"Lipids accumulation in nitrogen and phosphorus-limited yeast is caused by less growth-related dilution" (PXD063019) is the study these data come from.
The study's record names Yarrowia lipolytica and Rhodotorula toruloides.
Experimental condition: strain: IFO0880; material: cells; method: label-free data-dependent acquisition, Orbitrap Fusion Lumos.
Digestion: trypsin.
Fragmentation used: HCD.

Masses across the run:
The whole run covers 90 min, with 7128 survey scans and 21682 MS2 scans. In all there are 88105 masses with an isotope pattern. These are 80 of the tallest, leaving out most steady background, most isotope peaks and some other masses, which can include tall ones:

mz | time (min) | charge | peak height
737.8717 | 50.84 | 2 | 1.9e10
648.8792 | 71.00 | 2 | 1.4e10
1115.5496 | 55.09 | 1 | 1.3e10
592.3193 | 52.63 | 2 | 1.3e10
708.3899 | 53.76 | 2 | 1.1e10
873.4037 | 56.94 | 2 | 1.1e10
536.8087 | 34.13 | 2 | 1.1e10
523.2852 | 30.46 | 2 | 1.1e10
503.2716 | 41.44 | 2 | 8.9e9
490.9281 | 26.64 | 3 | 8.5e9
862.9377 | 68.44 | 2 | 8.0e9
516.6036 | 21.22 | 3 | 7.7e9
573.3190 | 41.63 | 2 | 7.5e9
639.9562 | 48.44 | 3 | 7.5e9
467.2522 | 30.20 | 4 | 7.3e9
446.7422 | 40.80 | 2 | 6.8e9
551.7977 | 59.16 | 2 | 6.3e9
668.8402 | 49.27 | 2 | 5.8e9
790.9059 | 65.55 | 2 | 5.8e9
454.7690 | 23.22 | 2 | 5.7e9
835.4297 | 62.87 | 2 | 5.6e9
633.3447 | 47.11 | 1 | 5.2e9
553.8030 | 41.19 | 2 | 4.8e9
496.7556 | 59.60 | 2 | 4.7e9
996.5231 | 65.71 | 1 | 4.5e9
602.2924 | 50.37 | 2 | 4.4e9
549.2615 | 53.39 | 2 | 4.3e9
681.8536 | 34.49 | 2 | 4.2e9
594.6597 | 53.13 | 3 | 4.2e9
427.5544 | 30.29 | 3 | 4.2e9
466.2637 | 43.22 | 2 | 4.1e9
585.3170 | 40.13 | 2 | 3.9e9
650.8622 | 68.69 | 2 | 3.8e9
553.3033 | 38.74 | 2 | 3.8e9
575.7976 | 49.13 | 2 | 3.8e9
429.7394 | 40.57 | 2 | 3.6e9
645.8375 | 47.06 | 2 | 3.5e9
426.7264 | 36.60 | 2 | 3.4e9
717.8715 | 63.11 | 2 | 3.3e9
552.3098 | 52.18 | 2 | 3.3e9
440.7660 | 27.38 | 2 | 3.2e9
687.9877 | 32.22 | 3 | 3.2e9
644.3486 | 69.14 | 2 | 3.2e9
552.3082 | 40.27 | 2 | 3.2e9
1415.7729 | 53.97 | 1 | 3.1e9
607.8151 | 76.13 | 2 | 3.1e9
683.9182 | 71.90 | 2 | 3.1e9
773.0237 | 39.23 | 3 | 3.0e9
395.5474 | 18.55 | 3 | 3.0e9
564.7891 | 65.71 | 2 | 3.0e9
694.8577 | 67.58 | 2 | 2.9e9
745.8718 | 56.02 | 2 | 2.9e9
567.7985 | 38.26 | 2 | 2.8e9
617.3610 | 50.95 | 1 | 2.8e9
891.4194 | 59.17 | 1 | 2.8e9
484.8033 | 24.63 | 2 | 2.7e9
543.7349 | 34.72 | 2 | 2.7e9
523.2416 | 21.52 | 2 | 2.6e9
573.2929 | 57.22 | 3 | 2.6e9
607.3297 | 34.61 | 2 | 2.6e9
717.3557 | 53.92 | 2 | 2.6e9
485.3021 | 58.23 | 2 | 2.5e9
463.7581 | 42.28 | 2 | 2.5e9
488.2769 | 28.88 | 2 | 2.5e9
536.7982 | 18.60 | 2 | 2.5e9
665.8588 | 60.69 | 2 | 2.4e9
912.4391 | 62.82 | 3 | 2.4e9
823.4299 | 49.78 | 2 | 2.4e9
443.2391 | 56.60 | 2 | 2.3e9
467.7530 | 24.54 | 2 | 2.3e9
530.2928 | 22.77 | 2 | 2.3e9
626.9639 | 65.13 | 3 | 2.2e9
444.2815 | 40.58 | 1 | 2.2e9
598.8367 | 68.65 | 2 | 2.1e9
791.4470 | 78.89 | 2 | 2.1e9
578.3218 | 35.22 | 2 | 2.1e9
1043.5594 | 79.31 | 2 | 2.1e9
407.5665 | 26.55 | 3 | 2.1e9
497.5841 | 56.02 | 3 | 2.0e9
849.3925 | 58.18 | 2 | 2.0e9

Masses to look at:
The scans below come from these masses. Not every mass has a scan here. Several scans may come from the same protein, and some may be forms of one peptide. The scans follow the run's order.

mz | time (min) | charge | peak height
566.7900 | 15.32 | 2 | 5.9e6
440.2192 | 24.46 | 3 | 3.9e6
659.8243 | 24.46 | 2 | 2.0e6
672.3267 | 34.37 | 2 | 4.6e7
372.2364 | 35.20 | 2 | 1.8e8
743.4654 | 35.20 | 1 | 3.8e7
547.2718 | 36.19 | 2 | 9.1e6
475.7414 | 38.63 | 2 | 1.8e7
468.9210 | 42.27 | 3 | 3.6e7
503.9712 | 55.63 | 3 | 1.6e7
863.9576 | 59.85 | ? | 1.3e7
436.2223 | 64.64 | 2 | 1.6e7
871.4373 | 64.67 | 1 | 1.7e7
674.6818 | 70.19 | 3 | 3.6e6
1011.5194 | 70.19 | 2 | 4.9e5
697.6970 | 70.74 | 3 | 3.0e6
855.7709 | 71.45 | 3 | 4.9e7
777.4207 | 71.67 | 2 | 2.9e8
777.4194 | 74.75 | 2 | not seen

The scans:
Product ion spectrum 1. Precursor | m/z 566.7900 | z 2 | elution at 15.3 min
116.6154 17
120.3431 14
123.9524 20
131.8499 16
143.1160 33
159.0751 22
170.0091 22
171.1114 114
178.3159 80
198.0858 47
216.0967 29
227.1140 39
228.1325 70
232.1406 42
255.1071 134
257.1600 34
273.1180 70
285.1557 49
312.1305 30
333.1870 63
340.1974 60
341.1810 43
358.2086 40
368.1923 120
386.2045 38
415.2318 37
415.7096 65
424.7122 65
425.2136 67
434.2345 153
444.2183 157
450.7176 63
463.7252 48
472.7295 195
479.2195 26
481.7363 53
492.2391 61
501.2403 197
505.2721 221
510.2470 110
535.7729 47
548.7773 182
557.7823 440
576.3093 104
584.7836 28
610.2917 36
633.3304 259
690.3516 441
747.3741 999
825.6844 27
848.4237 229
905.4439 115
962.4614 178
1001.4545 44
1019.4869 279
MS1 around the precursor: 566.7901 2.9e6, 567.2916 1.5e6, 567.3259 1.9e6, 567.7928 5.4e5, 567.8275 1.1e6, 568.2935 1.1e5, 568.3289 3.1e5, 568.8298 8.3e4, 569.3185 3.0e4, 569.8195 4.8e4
Explained peaks:
| m/z | ion |
|---|---|
| 232.1406 | y2 |
| 333.1870 | y3 |
| 434.2345 | y4 |
| 505.2721 | y5 |
| 576.3093 | y6 |
| 633.3304 | y7 |
| 690.3516 | y8 |
| 747.3741 | y9 |
| 848.4237 | y10 |
| 424.7122 | y10++ |
| 905.4439 | y11 |
| 962.4614 | y12 |
| 481.7363 | y12++ |
| 1019.4869 | y13 |
| 510.2470 | y13++ |
| 171.1114 | b2 |
| 228.1325 | b3 |
| 285.1557 | b4 |
| 386.2045 | b5 |
| 415.7096 | y10-H2O++ |
| 444.2183 | y11-H2O++ |
| 472.7295 | y12-H2O++ |
| 501.2403 | y13-H2O++ |
| 368.1923 | b5-H2O |
| 425.2136 | b6-H2O |
| 610.2917 | b9-H2O |
| 143.1160 | a2 |
| 257.1600 | a4 |
| 358.2086 | a5 |
| 557.7823 | p-H2O++ |
| 159.0751 | int GT |
| 198.0858 | int GGT-H2O |
| 216.0967 | int GGT |
| 273.1180 | int GGGT |
Matches:
1) LGGGTGGGAATTGR (high)
Source protein: Proteophosphoglycan ppg4 (FGENESH: predicted gene_13.113, A0A0K3CP05)

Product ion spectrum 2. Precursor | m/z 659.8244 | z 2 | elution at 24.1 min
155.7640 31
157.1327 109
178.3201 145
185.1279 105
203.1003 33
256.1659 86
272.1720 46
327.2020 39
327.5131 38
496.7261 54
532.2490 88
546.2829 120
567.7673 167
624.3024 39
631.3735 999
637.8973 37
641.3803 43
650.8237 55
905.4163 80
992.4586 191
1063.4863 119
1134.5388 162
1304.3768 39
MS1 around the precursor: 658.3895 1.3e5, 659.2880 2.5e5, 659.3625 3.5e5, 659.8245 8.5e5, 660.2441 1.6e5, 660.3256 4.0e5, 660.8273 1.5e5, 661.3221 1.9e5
Explained peaks:
| m/z | ion |
|---|---|
| 905.4163 | y7 |
| 992.4586 | y8 |
| 496.7261 | y8++ |
| 1063.4863 | y9 |
| 532.2490 | y9++ |
| 1134.5388 | y10 |
| 567.7673 | y10++ |
| 624.3024 | y11++ |
| 185.1279 | b2 |
| 256.1659 | b3 |
| 327.2020 | b4 |
| 157.1327 | a2 |
| 650.8237 | p-H2O++ |
Matches:
1) ALAASC[+125.0477]STEGRK (fairly high)
Source protein: ATPase (AAT19DRAFT_16433, A0A2T0A3B3)

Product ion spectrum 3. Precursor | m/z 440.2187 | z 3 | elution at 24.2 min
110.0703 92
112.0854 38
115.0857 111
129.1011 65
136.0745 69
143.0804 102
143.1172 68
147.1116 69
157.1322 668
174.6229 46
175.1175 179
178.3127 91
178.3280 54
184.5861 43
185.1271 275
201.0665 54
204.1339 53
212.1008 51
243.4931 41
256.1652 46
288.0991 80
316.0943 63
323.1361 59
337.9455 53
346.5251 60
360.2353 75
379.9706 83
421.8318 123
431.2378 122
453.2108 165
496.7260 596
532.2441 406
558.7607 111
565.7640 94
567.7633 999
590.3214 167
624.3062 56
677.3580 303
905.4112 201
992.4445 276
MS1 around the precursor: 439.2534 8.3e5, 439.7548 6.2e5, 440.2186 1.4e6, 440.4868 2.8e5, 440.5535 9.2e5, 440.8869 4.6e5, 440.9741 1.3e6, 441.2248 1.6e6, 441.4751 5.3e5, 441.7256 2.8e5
Same neutral mass as scan 2, in a different charge state and at about the same time. Shared peaks include scan 2's b2, b3, y7, y8, y8++, y9++, y10++ and y11++.
Explained peaks:
| m/z | ion |
|---|---|
| 147.1116 | y1 |
| 360.2353 | y3 |
| 590.3214 | y5 |
| 677.3580 | y6 |
| 905.4112 | y7 |
| 453.2108 | y7++ |
| 992.4445 | y8 |
| 496.7260 | y8++ |
| 532.2441 | y9++ |
| 567.7633 | y10++ |
| 624.3062 | y11++ |
| 185.1271 | b2 |
| 256.1652 | b3 |
| 129.1011 | y1-H2O |
| 558.7607 | y10-H2O++ |
| 157.1322 | a2 |
| 115.0857 | int AA-CO |
| 143.0804 | int AA |
| 288.0991 | int SC[+125.0477]-CO |
| 316.0943 | int SC[+125.0477] |
| 112.0854 | Imm-R-NH3 |
Matches:
1) ALAASC[+125.0477]STEGRK (high)
Source protein: ATPase (AAT19DRAFT_16433, A0A2T0A3B3)

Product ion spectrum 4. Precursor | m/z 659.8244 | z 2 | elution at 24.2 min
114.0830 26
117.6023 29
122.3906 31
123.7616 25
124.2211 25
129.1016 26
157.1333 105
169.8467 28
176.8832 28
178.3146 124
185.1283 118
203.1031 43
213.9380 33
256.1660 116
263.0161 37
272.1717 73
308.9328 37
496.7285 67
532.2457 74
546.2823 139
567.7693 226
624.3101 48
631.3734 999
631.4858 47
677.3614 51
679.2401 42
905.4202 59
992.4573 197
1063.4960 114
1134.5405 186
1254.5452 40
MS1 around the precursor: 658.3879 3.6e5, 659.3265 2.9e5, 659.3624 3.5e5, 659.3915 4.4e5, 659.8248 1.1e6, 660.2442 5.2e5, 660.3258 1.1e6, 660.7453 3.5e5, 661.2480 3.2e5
Same precursor as scan 2 and at about the same time. Shared peaks include scan 2's y7, y8, y8++, y9, y9++, y10, y10++ and y11++.
Explained peaks:
| m/z | ion |
|---|---|
| 677.3614 | y6 |
| 905.4202 | y7 |
| 992.4573 | y8 |
| 496.7285 | y8++ |
| 1063.4960 | y9 |
| 532.2457 | y9++ |
| 1134.5405 | y10 |
| 567.7693 | y10++ |
| 624.3101 | y11++ |
| 185.1283 | b2 |
| 256.1660 | b3 |
| 129.1016 | y1-H2O |
| 157.1333 | a2 |
Matches:
1) ALAASC[+125.0477]STEGRK (high)
Source protein: ATPase (AAT19DRAFT_16433, A0A2T0A3B3)

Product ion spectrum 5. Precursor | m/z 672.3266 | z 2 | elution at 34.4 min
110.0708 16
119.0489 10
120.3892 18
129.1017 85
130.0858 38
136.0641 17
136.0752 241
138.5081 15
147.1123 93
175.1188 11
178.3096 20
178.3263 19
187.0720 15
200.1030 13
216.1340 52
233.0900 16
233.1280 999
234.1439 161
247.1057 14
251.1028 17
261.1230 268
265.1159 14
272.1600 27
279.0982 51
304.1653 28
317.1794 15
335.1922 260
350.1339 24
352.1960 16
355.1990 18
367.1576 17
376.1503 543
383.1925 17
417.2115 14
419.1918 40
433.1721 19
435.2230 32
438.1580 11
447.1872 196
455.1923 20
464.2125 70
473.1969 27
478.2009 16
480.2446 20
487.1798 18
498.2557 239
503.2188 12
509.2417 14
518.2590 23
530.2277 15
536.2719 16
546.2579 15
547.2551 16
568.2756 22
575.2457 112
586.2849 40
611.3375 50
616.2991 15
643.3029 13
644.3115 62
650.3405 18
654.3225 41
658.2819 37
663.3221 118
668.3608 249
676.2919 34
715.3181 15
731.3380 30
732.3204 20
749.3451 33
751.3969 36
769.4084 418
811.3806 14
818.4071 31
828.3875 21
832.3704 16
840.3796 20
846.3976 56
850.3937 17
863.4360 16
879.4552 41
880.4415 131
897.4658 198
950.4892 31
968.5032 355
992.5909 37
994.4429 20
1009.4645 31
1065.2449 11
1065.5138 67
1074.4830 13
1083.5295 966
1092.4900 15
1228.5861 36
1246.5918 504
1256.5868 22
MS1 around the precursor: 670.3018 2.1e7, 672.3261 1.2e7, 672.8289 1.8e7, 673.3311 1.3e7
Explained peaks:
| m/z | ion |
|---|---|
| 147.1123 | y1 |
| 234.1439 | y2 |
| 335.1922 | y3 |
| 498.2557 | y4 |
| 611.3375 | y5 |
| 668.3608 | y6 |
| 769.4084 | y7 |
| 897.4658 | y8 |
| 968.5032 | y9 |
| 1083.5295 | y10 |
| 1246.5918 | y11 |
| 261.1230 | b2 |
| 376.1503 | b3 |
| 447.1872 | b4 |
| 575.2457 | b5 |
| 676.2919 | b6 |
| 846.3976 | b8 |
| 1009.4645 | b9 |
| 129.1017 | y1-H2O |
| 130.0858 | y1-NH3 |
| 216.1340 | y2-H2O |
| 317.1794 | y3-H2O |
| 480.2446 | y4-H2O |
| 751.3969 | y7-H2O |
| 879.4552 | y8-H2O |
| 880.4415 | y8-NH3 |
| 950.4892 | y9-H2O |
| 1065.5138 | y10-H2O |
| 1228.5861 | y11-H2O |
| 658.2819 | b6-H2O |
| 828.3875 | b8-H2O |
| 1092.4900 | b10-H2O |
| 233.1280 | a2 |
| 419.1918 | a4 |
| 818.4071 | a8 |
| 663.3221 | p-H2O++ |
| 187.0720 | int DA |
| 200.1030 | int AQ |
| 247.1057 | int YT-H2O |
| 251.1028 | int YD-CO |
| 265.1159 | int YT |
| 272.1600 | int TGL |
| 279.0982 | int YD |
| 350.1339 | int YDA |
| 435.2230 | int TGLY |
| 136.0752 | Imm-Y |
Matches:
1) PYDAQTGLYTSK (high)
Source protein: Phenylacetyl-CoA ligase (AAT19DRAFT_13700, A0A2T0ACC6)

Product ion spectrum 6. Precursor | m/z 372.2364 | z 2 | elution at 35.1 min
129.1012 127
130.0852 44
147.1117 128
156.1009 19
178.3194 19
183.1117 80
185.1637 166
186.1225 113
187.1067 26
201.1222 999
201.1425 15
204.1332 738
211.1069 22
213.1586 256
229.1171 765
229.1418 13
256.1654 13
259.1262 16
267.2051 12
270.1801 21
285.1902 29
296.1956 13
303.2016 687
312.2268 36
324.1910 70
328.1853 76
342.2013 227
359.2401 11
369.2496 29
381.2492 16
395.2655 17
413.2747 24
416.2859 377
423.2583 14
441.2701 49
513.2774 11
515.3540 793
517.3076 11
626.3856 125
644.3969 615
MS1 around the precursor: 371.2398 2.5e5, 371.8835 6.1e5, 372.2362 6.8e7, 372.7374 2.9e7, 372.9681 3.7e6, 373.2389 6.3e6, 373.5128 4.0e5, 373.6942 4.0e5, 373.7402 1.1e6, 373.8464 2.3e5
Explained peaks:
| m/z | ion |
|---|---|
| 147.1117 | y1 |
| 204.1332 | y2 |
| 303.2016 | y3 |
| 416.2859 | y4 |
| 515.3540 | y5 |
| 644.3969 | y6 |
| 229.1171 | b2 |
| 328.1853 | b3 |
| 441.2701 | b4 |
| 129.1012 | y1-H2O |
| 130.0852 | y1-NH3 |
| 186.1225 | y2-H2O |
| 187.1067 | y2-NH3 |
| 285.1902 | y3-H2O |
| 626.3856 | y6-H2O |
| 211.1069 | b2-H2O |
| 423.2583 | b4-H2O |
| 201.1222 | a2 |
| 413.2747 | a4 |
| 185.1637 | int VL-CO |
| 213.1586 | int VL |
| 270.1801 | int LVG |
| 312.2268 | int VLV |
| 324.1910 | int EVL-H2O |
| 342.2013 | int EVL |
| 369.2496 | int VLVG |
Matches:
1) VEVLVGK (high)
Source protein: Acyl-CoA N-acyltransferase (FGENESH: predicted gene_3.32, A0A0K3CAZ7)

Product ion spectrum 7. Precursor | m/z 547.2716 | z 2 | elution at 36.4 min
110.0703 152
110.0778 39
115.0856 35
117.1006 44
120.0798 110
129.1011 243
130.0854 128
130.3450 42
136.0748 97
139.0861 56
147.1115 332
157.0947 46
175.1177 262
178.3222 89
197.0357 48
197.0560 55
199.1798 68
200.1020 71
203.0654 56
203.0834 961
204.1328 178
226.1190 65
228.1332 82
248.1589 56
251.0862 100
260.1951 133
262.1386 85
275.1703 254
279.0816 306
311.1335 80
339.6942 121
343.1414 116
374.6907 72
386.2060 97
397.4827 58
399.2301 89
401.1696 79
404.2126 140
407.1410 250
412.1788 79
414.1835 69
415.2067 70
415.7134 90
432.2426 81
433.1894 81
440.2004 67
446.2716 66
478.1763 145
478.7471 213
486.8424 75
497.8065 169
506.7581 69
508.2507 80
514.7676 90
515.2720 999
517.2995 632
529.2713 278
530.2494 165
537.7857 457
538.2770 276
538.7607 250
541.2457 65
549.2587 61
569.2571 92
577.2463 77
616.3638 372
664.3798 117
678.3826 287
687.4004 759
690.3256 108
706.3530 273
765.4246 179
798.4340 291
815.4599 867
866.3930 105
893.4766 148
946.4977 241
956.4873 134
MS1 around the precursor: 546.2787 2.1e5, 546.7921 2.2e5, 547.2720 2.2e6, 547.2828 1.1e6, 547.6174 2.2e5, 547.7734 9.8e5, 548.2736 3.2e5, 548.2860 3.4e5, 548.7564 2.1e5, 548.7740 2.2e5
Explained peaks:
| m/z | ion |
|---|---|
| 147.1115 | y1 |
| 204.1328 | y2 |
| 275.1703 | y3 |
| 404.2126 | y4 |
| 517.2995 | y5 |
| 616.3638 | y6 |
| 687.4004 | y7 |
| 815.4599 | y8 |
| 946.4977 | y9 |
| 279.0816 | b2 |
| 407.1410 | b3 |
| 478.1763 | b4 |
| 577.2463 | b5 |
| 690.3256 | b6 |
| 129.1011 | y1-H2O |
| 130.0854 | y1-NH3 |
| 386.2060 | y4-H2O |
| 798.4340 | y8-NH3 |
| 399.2301 | y8-H2O++ |
| 343.1414 | b3-CH4SO |
| 251.0862 | a2 |
| 515.2720 | p-CH4SO++ |
| 538.7607 | p-NH3++ |
| 200.1020 | int QA |
Matches:
1) M[+15.9949]MQAVLEAGK (fairly high)
Source protein: Acyl-CoA N-acyltransferase (FGENESH: predicted gene_3.32, A0A0K3CAZ7)

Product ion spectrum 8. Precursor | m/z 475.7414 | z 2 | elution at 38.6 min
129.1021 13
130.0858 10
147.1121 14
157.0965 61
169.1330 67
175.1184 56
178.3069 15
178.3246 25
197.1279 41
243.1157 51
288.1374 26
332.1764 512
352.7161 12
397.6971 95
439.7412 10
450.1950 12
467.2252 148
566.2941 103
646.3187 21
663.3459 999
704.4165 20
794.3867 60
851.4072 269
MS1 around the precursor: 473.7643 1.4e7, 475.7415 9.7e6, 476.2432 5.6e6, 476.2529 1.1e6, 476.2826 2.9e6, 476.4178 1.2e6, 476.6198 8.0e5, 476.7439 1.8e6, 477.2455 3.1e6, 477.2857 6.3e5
Explained peaks:
| m/z | ion |
|---|---|
| 175.1184 | y1 |
| 467.2252 | y3 |
| 566.2941 | y4 |
| 663.3459 | y5 |
| 332.1764 | y5++ |
| 794.3867 | y6 |
| 397.6971 | y6++ |
| 851.4072 | y7 |
| 157.0965 | b2 |
| 288.1374 | b3 |
| 450.1950 | y3-NH3 |
| 646.3187 | y5-NH3 |
| 129.1021 | a2 |
| 169.1330 | int PV-CO |
| 197.1279 | int PV |
Matches:
1) VGMPVYER (high)
Source protein: Acyl-CoA N-acyltransferase (FGENESH: predicted gene_3.32, A0A0K3CAZ7)

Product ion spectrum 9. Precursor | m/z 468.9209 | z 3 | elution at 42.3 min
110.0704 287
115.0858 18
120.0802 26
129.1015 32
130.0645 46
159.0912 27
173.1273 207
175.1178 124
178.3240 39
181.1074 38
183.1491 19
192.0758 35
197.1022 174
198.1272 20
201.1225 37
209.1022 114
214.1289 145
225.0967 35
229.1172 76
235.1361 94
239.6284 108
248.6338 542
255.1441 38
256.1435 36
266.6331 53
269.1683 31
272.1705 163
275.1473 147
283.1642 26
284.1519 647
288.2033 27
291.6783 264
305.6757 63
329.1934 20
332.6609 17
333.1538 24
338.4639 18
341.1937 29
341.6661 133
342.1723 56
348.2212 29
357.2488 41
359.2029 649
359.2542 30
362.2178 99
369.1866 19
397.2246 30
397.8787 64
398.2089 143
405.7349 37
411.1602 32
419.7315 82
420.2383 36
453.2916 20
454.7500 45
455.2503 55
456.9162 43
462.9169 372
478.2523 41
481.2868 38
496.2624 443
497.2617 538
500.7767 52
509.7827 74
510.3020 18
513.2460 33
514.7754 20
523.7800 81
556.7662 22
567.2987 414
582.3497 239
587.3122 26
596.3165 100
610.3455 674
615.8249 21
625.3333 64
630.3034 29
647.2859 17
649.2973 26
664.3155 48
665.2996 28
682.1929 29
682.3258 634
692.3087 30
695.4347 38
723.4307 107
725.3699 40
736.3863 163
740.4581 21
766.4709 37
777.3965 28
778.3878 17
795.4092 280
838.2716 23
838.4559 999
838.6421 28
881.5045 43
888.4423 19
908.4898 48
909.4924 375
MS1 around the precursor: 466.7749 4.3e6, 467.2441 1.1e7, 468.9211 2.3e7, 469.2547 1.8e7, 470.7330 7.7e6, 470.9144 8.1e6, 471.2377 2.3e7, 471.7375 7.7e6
Explained peaks:
| m/z | ion |
|---|---|
| 175.1178 | y1 |
| 272.1705 | y2 |
| 359.2029 | y3 |
| 496.2624 | y4 |
| 248.6338 | y4++ |
| 567.2987 | y5 |
| 284.1519 | y5++ |
| 682.3258 | y6 |
| 341.6661 | y6++ |
| 795.4092 | y7 |
| 398.2089 | y7++ |
| 908.4898 | y8 |
| 454.7500 | y8++ |
| 596.3165 | y10++ |
| 397.8787 | y10+++ |
| 214.1289 | b2 |
| 497.2617 | b4 |
| 610.3455 | b5 |
| 305.6757 | b5++ |
| 723.4307 | b6 |
| 362.2178 | b6++ |
| 838.4559 | b7 |
| 419.7315 | b7++ |
| 909.4924 | b8 |
| 455.2503 | b8++ |
| 523.7800 | b9++ |
| 615.8249 | b11++ |
| 255.1441 | y2-NH3 |
| 341.1937 | y3-H2O |
| 478.2523 | y4-H2O |
| 239.6284 | y4-H2O++ |
| 275.1473 | y5-H2O++ |
| 664.3155 | y6-H2O |
| 665.2996 | y6-NH3 |
| 332.6609 | y6-H2O++ |
| 333.1538 | y6-NH3++ |
| 777.3965 | y7-H2O |
| 778.3878 | y7-NH3 |
| 587.3122 | y10-H2O++ |
| 197.1022 | b2-NH3 |
| 514.7754 | b9-H2O++ |
| 582.3497 | a5 |
| 695.4347 | a6 |
| 462.9169 | p-H2O+++ |
| 181.1074 | int AH-CO |
| 201.1225 | int LD-CO |
| 209.1022 | int AH |
| 225.0967 | int HS |
| 229.1172 | int LD |
| 397.2246 | int PWI |
| 411.1602 | int DAHS |
| 625.3333 | int PWILD |
| 110.0704 | Imm-H |
| 159.0912 | Imm-W |
Matches:
1) GRPWILDAHSPR (high)
Source protein: Phenylacetyl-CoA ligase (AAT19DRAFT_13700, A0A2T0ACC6)

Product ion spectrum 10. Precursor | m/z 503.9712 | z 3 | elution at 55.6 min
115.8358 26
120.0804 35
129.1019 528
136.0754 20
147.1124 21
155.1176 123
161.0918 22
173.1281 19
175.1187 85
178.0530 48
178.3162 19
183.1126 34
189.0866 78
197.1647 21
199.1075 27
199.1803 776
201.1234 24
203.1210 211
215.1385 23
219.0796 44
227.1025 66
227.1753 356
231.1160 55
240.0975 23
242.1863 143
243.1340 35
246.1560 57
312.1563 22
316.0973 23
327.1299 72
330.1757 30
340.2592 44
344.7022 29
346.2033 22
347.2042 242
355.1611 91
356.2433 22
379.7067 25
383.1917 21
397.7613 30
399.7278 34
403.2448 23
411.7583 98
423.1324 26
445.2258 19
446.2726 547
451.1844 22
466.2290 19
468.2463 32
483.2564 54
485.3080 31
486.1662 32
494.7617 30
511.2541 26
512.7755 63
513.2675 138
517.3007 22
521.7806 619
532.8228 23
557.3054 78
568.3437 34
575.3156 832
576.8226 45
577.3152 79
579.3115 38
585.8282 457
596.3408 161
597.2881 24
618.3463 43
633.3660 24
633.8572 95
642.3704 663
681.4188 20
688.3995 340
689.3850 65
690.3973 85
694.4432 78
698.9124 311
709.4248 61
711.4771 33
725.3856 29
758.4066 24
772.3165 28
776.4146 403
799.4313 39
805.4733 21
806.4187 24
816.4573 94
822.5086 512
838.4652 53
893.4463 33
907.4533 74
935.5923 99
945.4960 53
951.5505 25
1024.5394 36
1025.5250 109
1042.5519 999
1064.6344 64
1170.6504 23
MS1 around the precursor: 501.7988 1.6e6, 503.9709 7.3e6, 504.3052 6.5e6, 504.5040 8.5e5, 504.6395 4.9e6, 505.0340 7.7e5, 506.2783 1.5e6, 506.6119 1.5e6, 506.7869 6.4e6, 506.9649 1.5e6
Explained peaks:
| m/z | ion |
|---|---|
| 175.1187 | y1 |
| 246.1560 | y2 |
| 347.2042 | y3 |
| 446.2726 | y4 |
| 575.3156 | y5 |
| 688.3995 | y6 |
| 344.7022 | y6++ |
| 816.4573 | y7 |
| 945.4960 | y8 |
| 1042.5519 | y9 |
| 521.7806 | y9++ |
| 1170.6504 | y10 |
| 585.8282 | y10++ |
| 642.3704 | y11++ |
| 698.9124 | y12++ |
| 227.1753 | b2 |
| 340.2592 | b3 |
| 694.4432 | b6 |
| 822.5086 | b7 |
| 411.7583 | b7++ |
| 935.5923 | b8 |
| 1064.6344 | b9 |
| 532.8228 | b9++ |
| 330.1757 | y3-NH3 |
| 557.3054 | y5-H2O |
| 799.4313 | y7-NH3 |
| 399.7278 | y7-H2O++ |
| 1024.5394 | y9-H2O |
| 1025.5250 | y9-NH3 |
| 512.7755 | y9-H2O++ |
| 513.2675 | y9-NH3++ |
| 576.8226 | y10-H2O++ |
| 577.3152 | y10-NH3++ |
| 633.3660 | y11-H2O++ |
| 633.8572 | y11-NH3++ |
| 690.3973 | y12-NH3++ |
| 403.2448 | b7-NH3++ |
| 199.1803 | a2 |
| 173.1281 | int VT-CO |
| 183.1126 | int VT-H2O |
| 199.1075 | int PE-CO |
| 201.1234 | int VT |
| 215.1385 | int IE-CO |
| 227.1025 | int PE |
| 242.1863 | int IK |
| 243.1340 | int IE |
| 355.1611 | int PEQ |
| 468.2463 | int PEQI |
| 483.2564 | int KPEQ |
| 597.2881 | int PEQIE |
Matches:
1) LLIKPEQIEVTAR (high)
Source protein: ATPase (AAT19DRAFT_16433, A0A2T0A3B3)

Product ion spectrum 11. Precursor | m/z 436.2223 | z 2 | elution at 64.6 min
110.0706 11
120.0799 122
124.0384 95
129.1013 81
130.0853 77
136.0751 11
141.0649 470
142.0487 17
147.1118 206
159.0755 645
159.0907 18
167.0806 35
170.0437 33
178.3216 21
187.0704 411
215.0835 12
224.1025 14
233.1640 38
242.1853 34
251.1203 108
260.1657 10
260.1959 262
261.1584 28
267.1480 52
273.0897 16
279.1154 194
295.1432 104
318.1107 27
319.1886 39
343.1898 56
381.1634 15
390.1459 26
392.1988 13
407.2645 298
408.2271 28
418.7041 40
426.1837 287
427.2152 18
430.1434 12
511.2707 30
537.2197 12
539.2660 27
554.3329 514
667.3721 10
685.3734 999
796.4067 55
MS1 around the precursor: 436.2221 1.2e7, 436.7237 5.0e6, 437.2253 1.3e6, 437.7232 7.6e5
Explained peaks:
| m/z | ion |
|---|---|
| 147.1118 | y1 |
| 260.1959 | y2 |
| 407.2645 | y3 |
| 554.3329 | y4 |
| 685.3734 | y5 |
| 343.1898 | y5++ |
| 187.0704 | b2 |
| 318.1107 | b3 |
| 129.1013 | y1-H2O |
| 130.0853 | y1-NH3 |
| 242.1853 | y2-H2O |
| 796.4067 | y6-H2O |
| 159.0755 | a2 |
| 427.2152 | p-H2O++ |
| 233.1640 | int FL-CO |
| 251.1203 | int MF-CO |
| 261.1584 | int FL |
| 267.1480 | int FF-CO |
| 279.1154 | int MF |
| 295.1432 | int FF |
| 408.2271 | int FFL |
| 426.1837 | int MFF |
| 539.2660 | int MFFL |
| 120.0799 | Imm-F |
Matches:
1) GEMFFLK (high)
Source protein: Acyl-CoA N-acyltransferase (FGENESH: predicted gene_3.32, A0A0K3CAZ7)

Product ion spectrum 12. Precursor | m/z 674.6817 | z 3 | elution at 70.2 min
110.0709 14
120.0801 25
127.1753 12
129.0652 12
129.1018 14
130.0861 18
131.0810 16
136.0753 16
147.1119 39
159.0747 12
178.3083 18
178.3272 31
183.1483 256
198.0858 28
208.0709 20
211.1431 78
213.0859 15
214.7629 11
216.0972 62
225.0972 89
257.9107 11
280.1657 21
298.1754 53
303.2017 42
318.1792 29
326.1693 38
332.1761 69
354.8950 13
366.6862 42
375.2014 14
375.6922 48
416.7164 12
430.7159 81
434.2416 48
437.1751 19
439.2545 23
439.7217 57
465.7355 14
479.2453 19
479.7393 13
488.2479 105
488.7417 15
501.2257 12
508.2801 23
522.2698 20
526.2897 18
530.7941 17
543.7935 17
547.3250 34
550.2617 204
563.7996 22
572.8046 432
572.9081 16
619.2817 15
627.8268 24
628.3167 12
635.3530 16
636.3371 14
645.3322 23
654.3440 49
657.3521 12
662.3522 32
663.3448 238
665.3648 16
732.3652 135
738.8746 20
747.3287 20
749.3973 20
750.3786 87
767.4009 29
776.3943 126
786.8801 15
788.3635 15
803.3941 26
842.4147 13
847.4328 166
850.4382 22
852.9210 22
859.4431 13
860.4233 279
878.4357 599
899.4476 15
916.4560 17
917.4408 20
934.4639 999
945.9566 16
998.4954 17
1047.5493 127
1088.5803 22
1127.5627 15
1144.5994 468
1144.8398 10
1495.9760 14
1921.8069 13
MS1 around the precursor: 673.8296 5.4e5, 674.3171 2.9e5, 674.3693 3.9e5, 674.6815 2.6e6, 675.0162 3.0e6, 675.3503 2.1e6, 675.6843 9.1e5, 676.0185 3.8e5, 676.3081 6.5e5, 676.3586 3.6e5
Explained peaks:
| m/z | ion |
|---|---|
| 147.1119 | y1 |
| 303.2017 | y3 |
| 434.2416 | y4 |
| 547.3250 | y5 |
| 662.3522 | y6 |
| 776.3943 | y7 |
| 847.4328 | y8 |
| 934.4639 | y9 |
| 1047.5493 | y10 |
| 1144.5994 | y11 |
| 572.8046 | y11++ |
| 225.0972 | b2 |
| 437.1751 | b4 |
| 550.2617 | b5 |
| 663.3448 | b6 |
| 332.1761 | b6++ |
| 750.3786 | b7 |
| 375.6922 | b7++ |
| 878.4357 | b8 |
| 439.7217 | b8++ |
| 488.2479 | b9++ |
| 1088.5803 | b10 |
| 860.4233 | b16++ |
| 129.1018 | y1-H2O |
| 130.0861 | y1-NH3 |
| 916.4560 | y9-H2O |
| 917.4408 | y9-NH3 |
| 563.7996 | y11-H2O++ |
| 627.8268 | y12-H2O++ |
| 628.3167 | y12-NH3++ |
| 645.3322 | b6-H2O |
| 732.3652 | b7-H2O |
| 366.6862 | b7-H2O++ |
| 430.7159 | b8-H2O++ |
| 479.2453 | b9-H2O++ |
| 479.7393 | b9-NH3++ |
| 522.2698 | a5 |
| 635.3530 | a6 |
| 850.4382 | a8 |
| 131.0810 | int SA-CO |
| 159.0747 | int SA |
| 183.1483 | int PI-CO |
| 198.0858 | int SQ-H2O |
| 211.1431 | int PI |
| 213.0859 | int PD |
| 216.0972 | int SQ |
| 280.1657 | int PIS-H2O |
| 298.1754 | int PIS |
| 326.1693 | int PDL |
| 439.2545 | int PDLL |
| 526.2897 | int PDLLS |
| 654.3440 | int PDLLSQ |
| 110.0709 | Imm-H |
Matches:
1) SHPDLLSQPISANDLMGVK (high)
Source protein: Cyclin-like domain-containing protein (FGENESH: predicted gene_7.445, A0A0K3CEQ2)

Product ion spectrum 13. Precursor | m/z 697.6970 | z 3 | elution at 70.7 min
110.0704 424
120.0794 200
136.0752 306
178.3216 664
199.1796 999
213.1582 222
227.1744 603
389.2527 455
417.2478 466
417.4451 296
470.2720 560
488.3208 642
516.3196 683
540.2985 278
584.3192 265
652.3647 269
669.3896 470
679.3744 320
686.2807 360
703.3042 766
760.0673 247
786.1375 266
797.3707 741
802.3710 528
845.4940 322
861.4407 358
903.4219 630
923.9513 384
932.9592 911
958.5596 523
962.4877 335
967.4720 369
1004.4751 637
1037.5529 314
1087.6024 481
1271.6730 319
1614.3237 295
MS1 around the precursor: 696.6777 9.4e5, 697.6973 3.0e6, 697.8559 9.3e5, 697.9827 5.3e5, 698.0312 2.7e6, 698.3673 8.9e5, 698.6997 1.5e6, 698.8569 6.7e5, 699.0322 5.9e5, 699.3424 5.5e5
Explained peaks:
| m/z | ion |
|---|---|
| 703.3042 | y5 |
| 802.3710 | y6 |
| 903.4219 | y7 |
| 1004.4751 | y8 |
| 932.9592 | y16++ |
| 227.1744 | b2 |
| 845.4940 | b8 |
| 958.5596 | b9 |
| 1087.6024 | b10 |
| 686.2807 | y5-NH3 |
| 923.9513 | y16-H2O++ |
| 199.1796 | a2 |
| 213.1582 | int IV |
| 110.0704 | Imm-H |
Matches:
1) LIVVHPDALETTVQAC[+125.0477]EK (fairly high)
Source protein: Phenylacetyl-CoA ligase (AAT19DRAFT_13700, A0A2T0ACC6)

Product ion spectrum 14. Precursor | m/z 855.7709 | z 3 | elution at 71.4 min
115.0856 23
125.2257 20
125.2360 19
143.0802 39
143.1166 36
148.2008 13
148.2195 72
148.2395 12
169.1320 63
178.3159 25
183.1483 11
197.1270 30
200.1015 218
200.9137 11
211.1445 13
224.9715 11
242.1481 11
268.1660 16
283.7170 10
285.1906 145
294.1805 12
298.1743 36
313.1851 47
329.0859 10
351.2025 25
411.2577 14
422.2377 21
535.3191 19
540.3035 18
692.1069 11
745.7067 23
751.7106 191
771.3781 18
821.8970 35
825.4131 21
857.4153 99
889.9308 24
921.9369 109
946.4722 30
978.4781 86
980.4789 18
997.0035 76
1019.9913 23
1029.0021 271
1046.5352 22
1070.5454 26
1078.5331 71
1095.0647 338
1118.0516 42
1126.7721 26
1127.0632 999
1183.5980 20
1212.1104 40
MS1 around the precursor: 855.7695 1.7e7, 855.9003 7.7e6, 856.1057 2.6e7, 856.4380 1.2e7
Explained peaks:
| m/z | ion |
|---|---|
| 294.1805 | y2 |
| 351.2025 | y3 |
| 422.2377 | y4 |
| 535.3191 | y5 |
| 268.1660 | y5++ |
| 1070.5454 | y9 |
| 771.3781 | y13++ |
| 821.8970 | y14++ |
| 857.4153 | y15++ |
| 921.9369 | y16++ |
| 978.4781 | y17++ |
| 1029.0021 | y18++ |
| 1078.5331 | y19++ |
| 1127.0632 | y20++ |
| 1183.5980 | y21++ |
| 1212.1104 | y22++ |
| 143.0802 | b2 |
| 200.1015 | b3 |
| 313.1851 | b4 |
| 825.4131 | y15-CH4SO++ |
| 889.9308 | y16-CH4SO++ |
| 997.0035 | y18-CH4SO++ |
| 1019.9913 | y18-H2O++ |
| 1046.5352 | y19-CH4SO++ |
| 1095.0647 | y20-CH4SO++ |
| 1118.0516 | y20-H2O++ |
| 115.0856 | a2 |
| 285.1906 | a4 |
| 169.1320 | int PV-CO |
| 183.1483 | int LP-CO |
| 197.1270 | int PV |
| 211.1445 | int LP |
| 242.1481 | int QL |
| 298.1743 | int PVT |
| 411.2577 | int LPVT |
| 540.3035 | int PVTLE |
Matches:
1) AAGLPVTLEATEEGRPM[+15.9949]YQLAGFK (high)
Source protein: Acyl-CoA N-acyltransferase (FGENESH: predicted gene_3.32, A0A0K3CAZ7)

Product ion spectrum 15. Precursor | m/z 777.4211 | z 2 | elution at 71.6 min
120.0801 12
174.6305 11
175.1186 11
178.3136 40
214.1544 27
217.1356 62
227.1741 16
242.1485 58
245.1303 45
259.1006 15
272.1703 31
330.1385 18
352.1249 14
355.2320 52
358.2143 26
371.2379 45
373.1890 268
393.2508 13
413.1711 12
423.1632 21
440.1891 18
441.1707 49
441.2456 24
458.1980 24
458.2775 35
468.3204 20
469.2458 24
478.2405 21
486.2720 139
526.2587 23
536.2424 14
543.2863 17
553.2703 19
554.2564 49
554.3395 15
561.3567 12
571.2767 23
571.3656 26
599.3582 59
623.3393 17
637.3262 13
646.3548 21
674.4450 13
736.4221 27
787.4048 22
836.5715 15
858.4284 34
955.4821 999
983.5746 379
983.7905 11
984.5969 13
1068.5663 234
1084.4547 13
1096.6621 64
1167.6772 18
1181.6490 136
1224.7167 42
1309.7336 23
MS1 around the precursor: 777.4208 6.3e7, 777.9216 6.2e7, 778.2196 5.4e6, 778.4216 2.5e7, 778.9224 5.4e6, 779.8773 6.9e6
Explained peaks:
| m/z | ion |
|---|---|
| 175.1186 | y1 |
| 272.1703 | y2 |
| 371.2379 | y3 |
| 858.4284 | y8 |
| 955.4821 | y9 |
| 478.2405 | y9++ |
| 1181.6490 | y11 |
| 245.1303 | b2 |
| 373.1890 | b3 |
| 486.2720 | b4 |
| 599.3582 | b5 |
| 1068.5663 | b10 |
| 646.3548 | y12-H2O++ |
| 469.2458 | b4-NH3 |
| 217.1356 | a2 |
| 458.2775 | a4 |
| 571.3656 | a5 |
| 214.1544 | int LQ-CO |
| 227.1741 | int IL |
| 242.1485 | int LQ |
| 355.2320 | int LQI |
Matches:
1) MLQILPATAEDVPR (high)
Source protein: Acyl-CoA N-acyltransferase (FGENESH: predicted gene_3.32, A0A0K3CAZ7)

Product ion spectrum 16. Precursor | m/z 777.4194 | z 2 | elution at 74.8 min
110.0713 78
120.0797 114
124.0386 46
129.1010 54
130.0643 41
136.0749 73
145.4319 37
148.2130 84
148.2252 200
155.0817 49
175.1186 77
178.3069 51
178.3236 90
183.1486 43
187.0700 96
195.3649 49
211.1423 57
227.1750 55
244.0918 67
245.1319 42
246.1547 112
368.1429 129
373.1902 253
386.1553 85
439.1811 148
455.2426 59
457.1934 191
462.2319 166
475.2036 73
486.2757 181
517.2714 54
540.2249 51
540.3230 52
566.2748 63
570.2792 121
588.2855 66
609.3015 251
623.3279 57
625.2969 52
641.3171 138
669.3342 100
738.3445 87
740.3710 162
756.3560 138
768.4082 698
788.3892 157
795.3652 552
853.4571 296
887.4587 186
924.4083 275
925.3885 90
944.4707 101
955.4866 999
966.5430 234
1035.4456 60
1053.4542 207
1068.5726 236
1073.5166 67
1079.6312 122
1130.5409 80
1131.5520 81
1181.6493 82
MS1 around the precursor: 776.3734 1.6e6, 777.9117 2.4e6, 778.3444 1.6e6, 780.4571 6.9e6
The same precursor as scan 15, but 3 min later. Shared peaks include scan 15's b2, b3, b4, b10, y1, y9 and y11.
Explained peaks:
| m/z | ion |
|---|---|
| 175.1186 | y1 |
| 955.4866 | y9 |
| 1181.6493 | y11 |
| 245.1319 | b2 |
| 373.1902 | b3 |
| 486.2757 | b4 |
| 1068.5726 | b10 |
| 768.4082 | p-H2O++ |
Matches:
1) MLQILPATAEDVPR (fairly high)
Source protein: Acyl-CoA N-acyltransferase (FGENESH: predicted gene_3.32, A0A0K3CAZ7)
Looks chimeric with: AFVHWFVGEGM[+15.9949]EEGEFSEAR, charge 3, m/z 777.34; its peaks: y2 246.1547, b4 455.2426, y4 462.2319, y5 609.3015, b5 641.3171, y6 738.3445, b6 788.3892, y7 795.3652, b7 887.4587, y8 924.4083, b8 944.4707, y9 1053.4542, b9 1073.5166, b10 1130.5409

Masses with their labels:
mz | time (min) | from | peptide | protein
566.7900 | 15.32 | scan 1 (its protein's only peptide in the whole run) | LGGGTGGGAATTGR | Proteophosphoglycan ppg4 (A0A0K3CP05) (rests on one peptide)
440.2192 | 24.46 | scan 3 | ALAASC[+125.0477]STEGRK | ATPase (A0A2T0A3B3)
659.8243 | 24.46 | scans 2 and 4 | ALAASC[+125.0477]STEGRK | ATPase (A0A2T0A3B3)
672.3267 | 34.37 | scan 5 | PYDAQTGLYTSK | Phenylacetyl-CoA ligase (A0A2T0ACC6)
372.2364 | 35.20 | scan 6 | VEVLVGK | Acyl-CoA N-acyltransferase (A0A0K3CAZ7)
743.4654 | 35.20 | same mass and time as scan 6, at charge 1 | VEVLVGK | Acyl-CoA N-acyltransferase (A0A0K3CAZ7)
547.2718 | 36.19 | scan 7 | M[+15.9949]MQAVLEAGK | Acyl-CoA N-acyltransferase (A0A0K3CAZ7)
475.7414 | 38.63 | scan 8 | VGMPVYER | Acyl-CoA N-acyltransferase (A0A0K3CAZ7)
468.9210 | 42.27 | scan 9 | GRPWILDAHSPR | Phenylacetyl-CoA ligase (A0A2T0ACC6)
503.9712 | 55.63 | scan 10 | LLIKPEQIEVTAR | ATPase (A0A2T0A3B3)
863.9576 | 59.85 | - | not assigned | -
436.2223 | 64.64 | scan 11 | GEMFFLK | Acyl-CoA N-acyltransferase (A0A0K3CAZ7)
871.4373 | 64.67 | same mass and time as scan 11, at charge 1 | GEMFFLK | Acyl-CoA N-acyltransferase (A0A0K3CAZ7)
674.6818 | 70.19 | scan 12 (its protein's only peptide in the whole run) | SHPDLLSQPISANDLMGVK | Cyclin-like domain-containing protein (A0A0K3CEQ2) (rests on one peptide)
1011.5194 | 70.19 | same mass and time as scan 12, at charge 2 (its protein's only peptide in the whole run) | SHPDLLSQPISANDLMGVK | Cyclin-like domain-containing protein (A0A0K3CEQ2) (rests on one peptide)
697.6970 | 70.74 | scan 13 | LIVVHPDALETTVQAC[+125.0477]EK | Phenylacetyl-CoA ligase (A0A2T0ACC6)
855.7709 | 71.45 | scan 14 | AAGLPVTLEATEEGRPM[+15.9949]YQLAGFK | Acyl-CoA N-acyltransferase (A0A0K3CAZ7)
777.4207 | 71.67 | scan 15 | MLQILPATAEDVPR | Acyl-CoA N-acyltransferase (A0A0K3CAZ7)
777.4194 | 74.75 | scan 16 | MLQILPATAEDVPR | Acyl-CoA N-acyltransferase (A0A0K3CAZ7)

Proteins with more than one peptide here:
- Scans 2, 3, 4 and 10: 2 peptides of ATPase (AAT19DRAFT_16433, A0A2T0A3B3). These scans cover residues 576-587 and 762-774 of its 1565 residues.
- Scans 5, 9 and 13: 3 peptides of Phenylacetyl-CoA ligase (AAT19DRAFT_13700, A0A2T0ACC6). These scans cover residues 2-13, 51-62 and 142-159 of its 604 residues.
- Scans 6, 7, 8, 11, 14, 15 and 16: 6 peptides of Acyl-CoA N-acyltransferase (FGENESH: predicted gene_3.32, A0A0K3CAZ7). These scans cover residues 1-14, 56-62, 165-172, 260-266 and 343-376 of its 402 residues.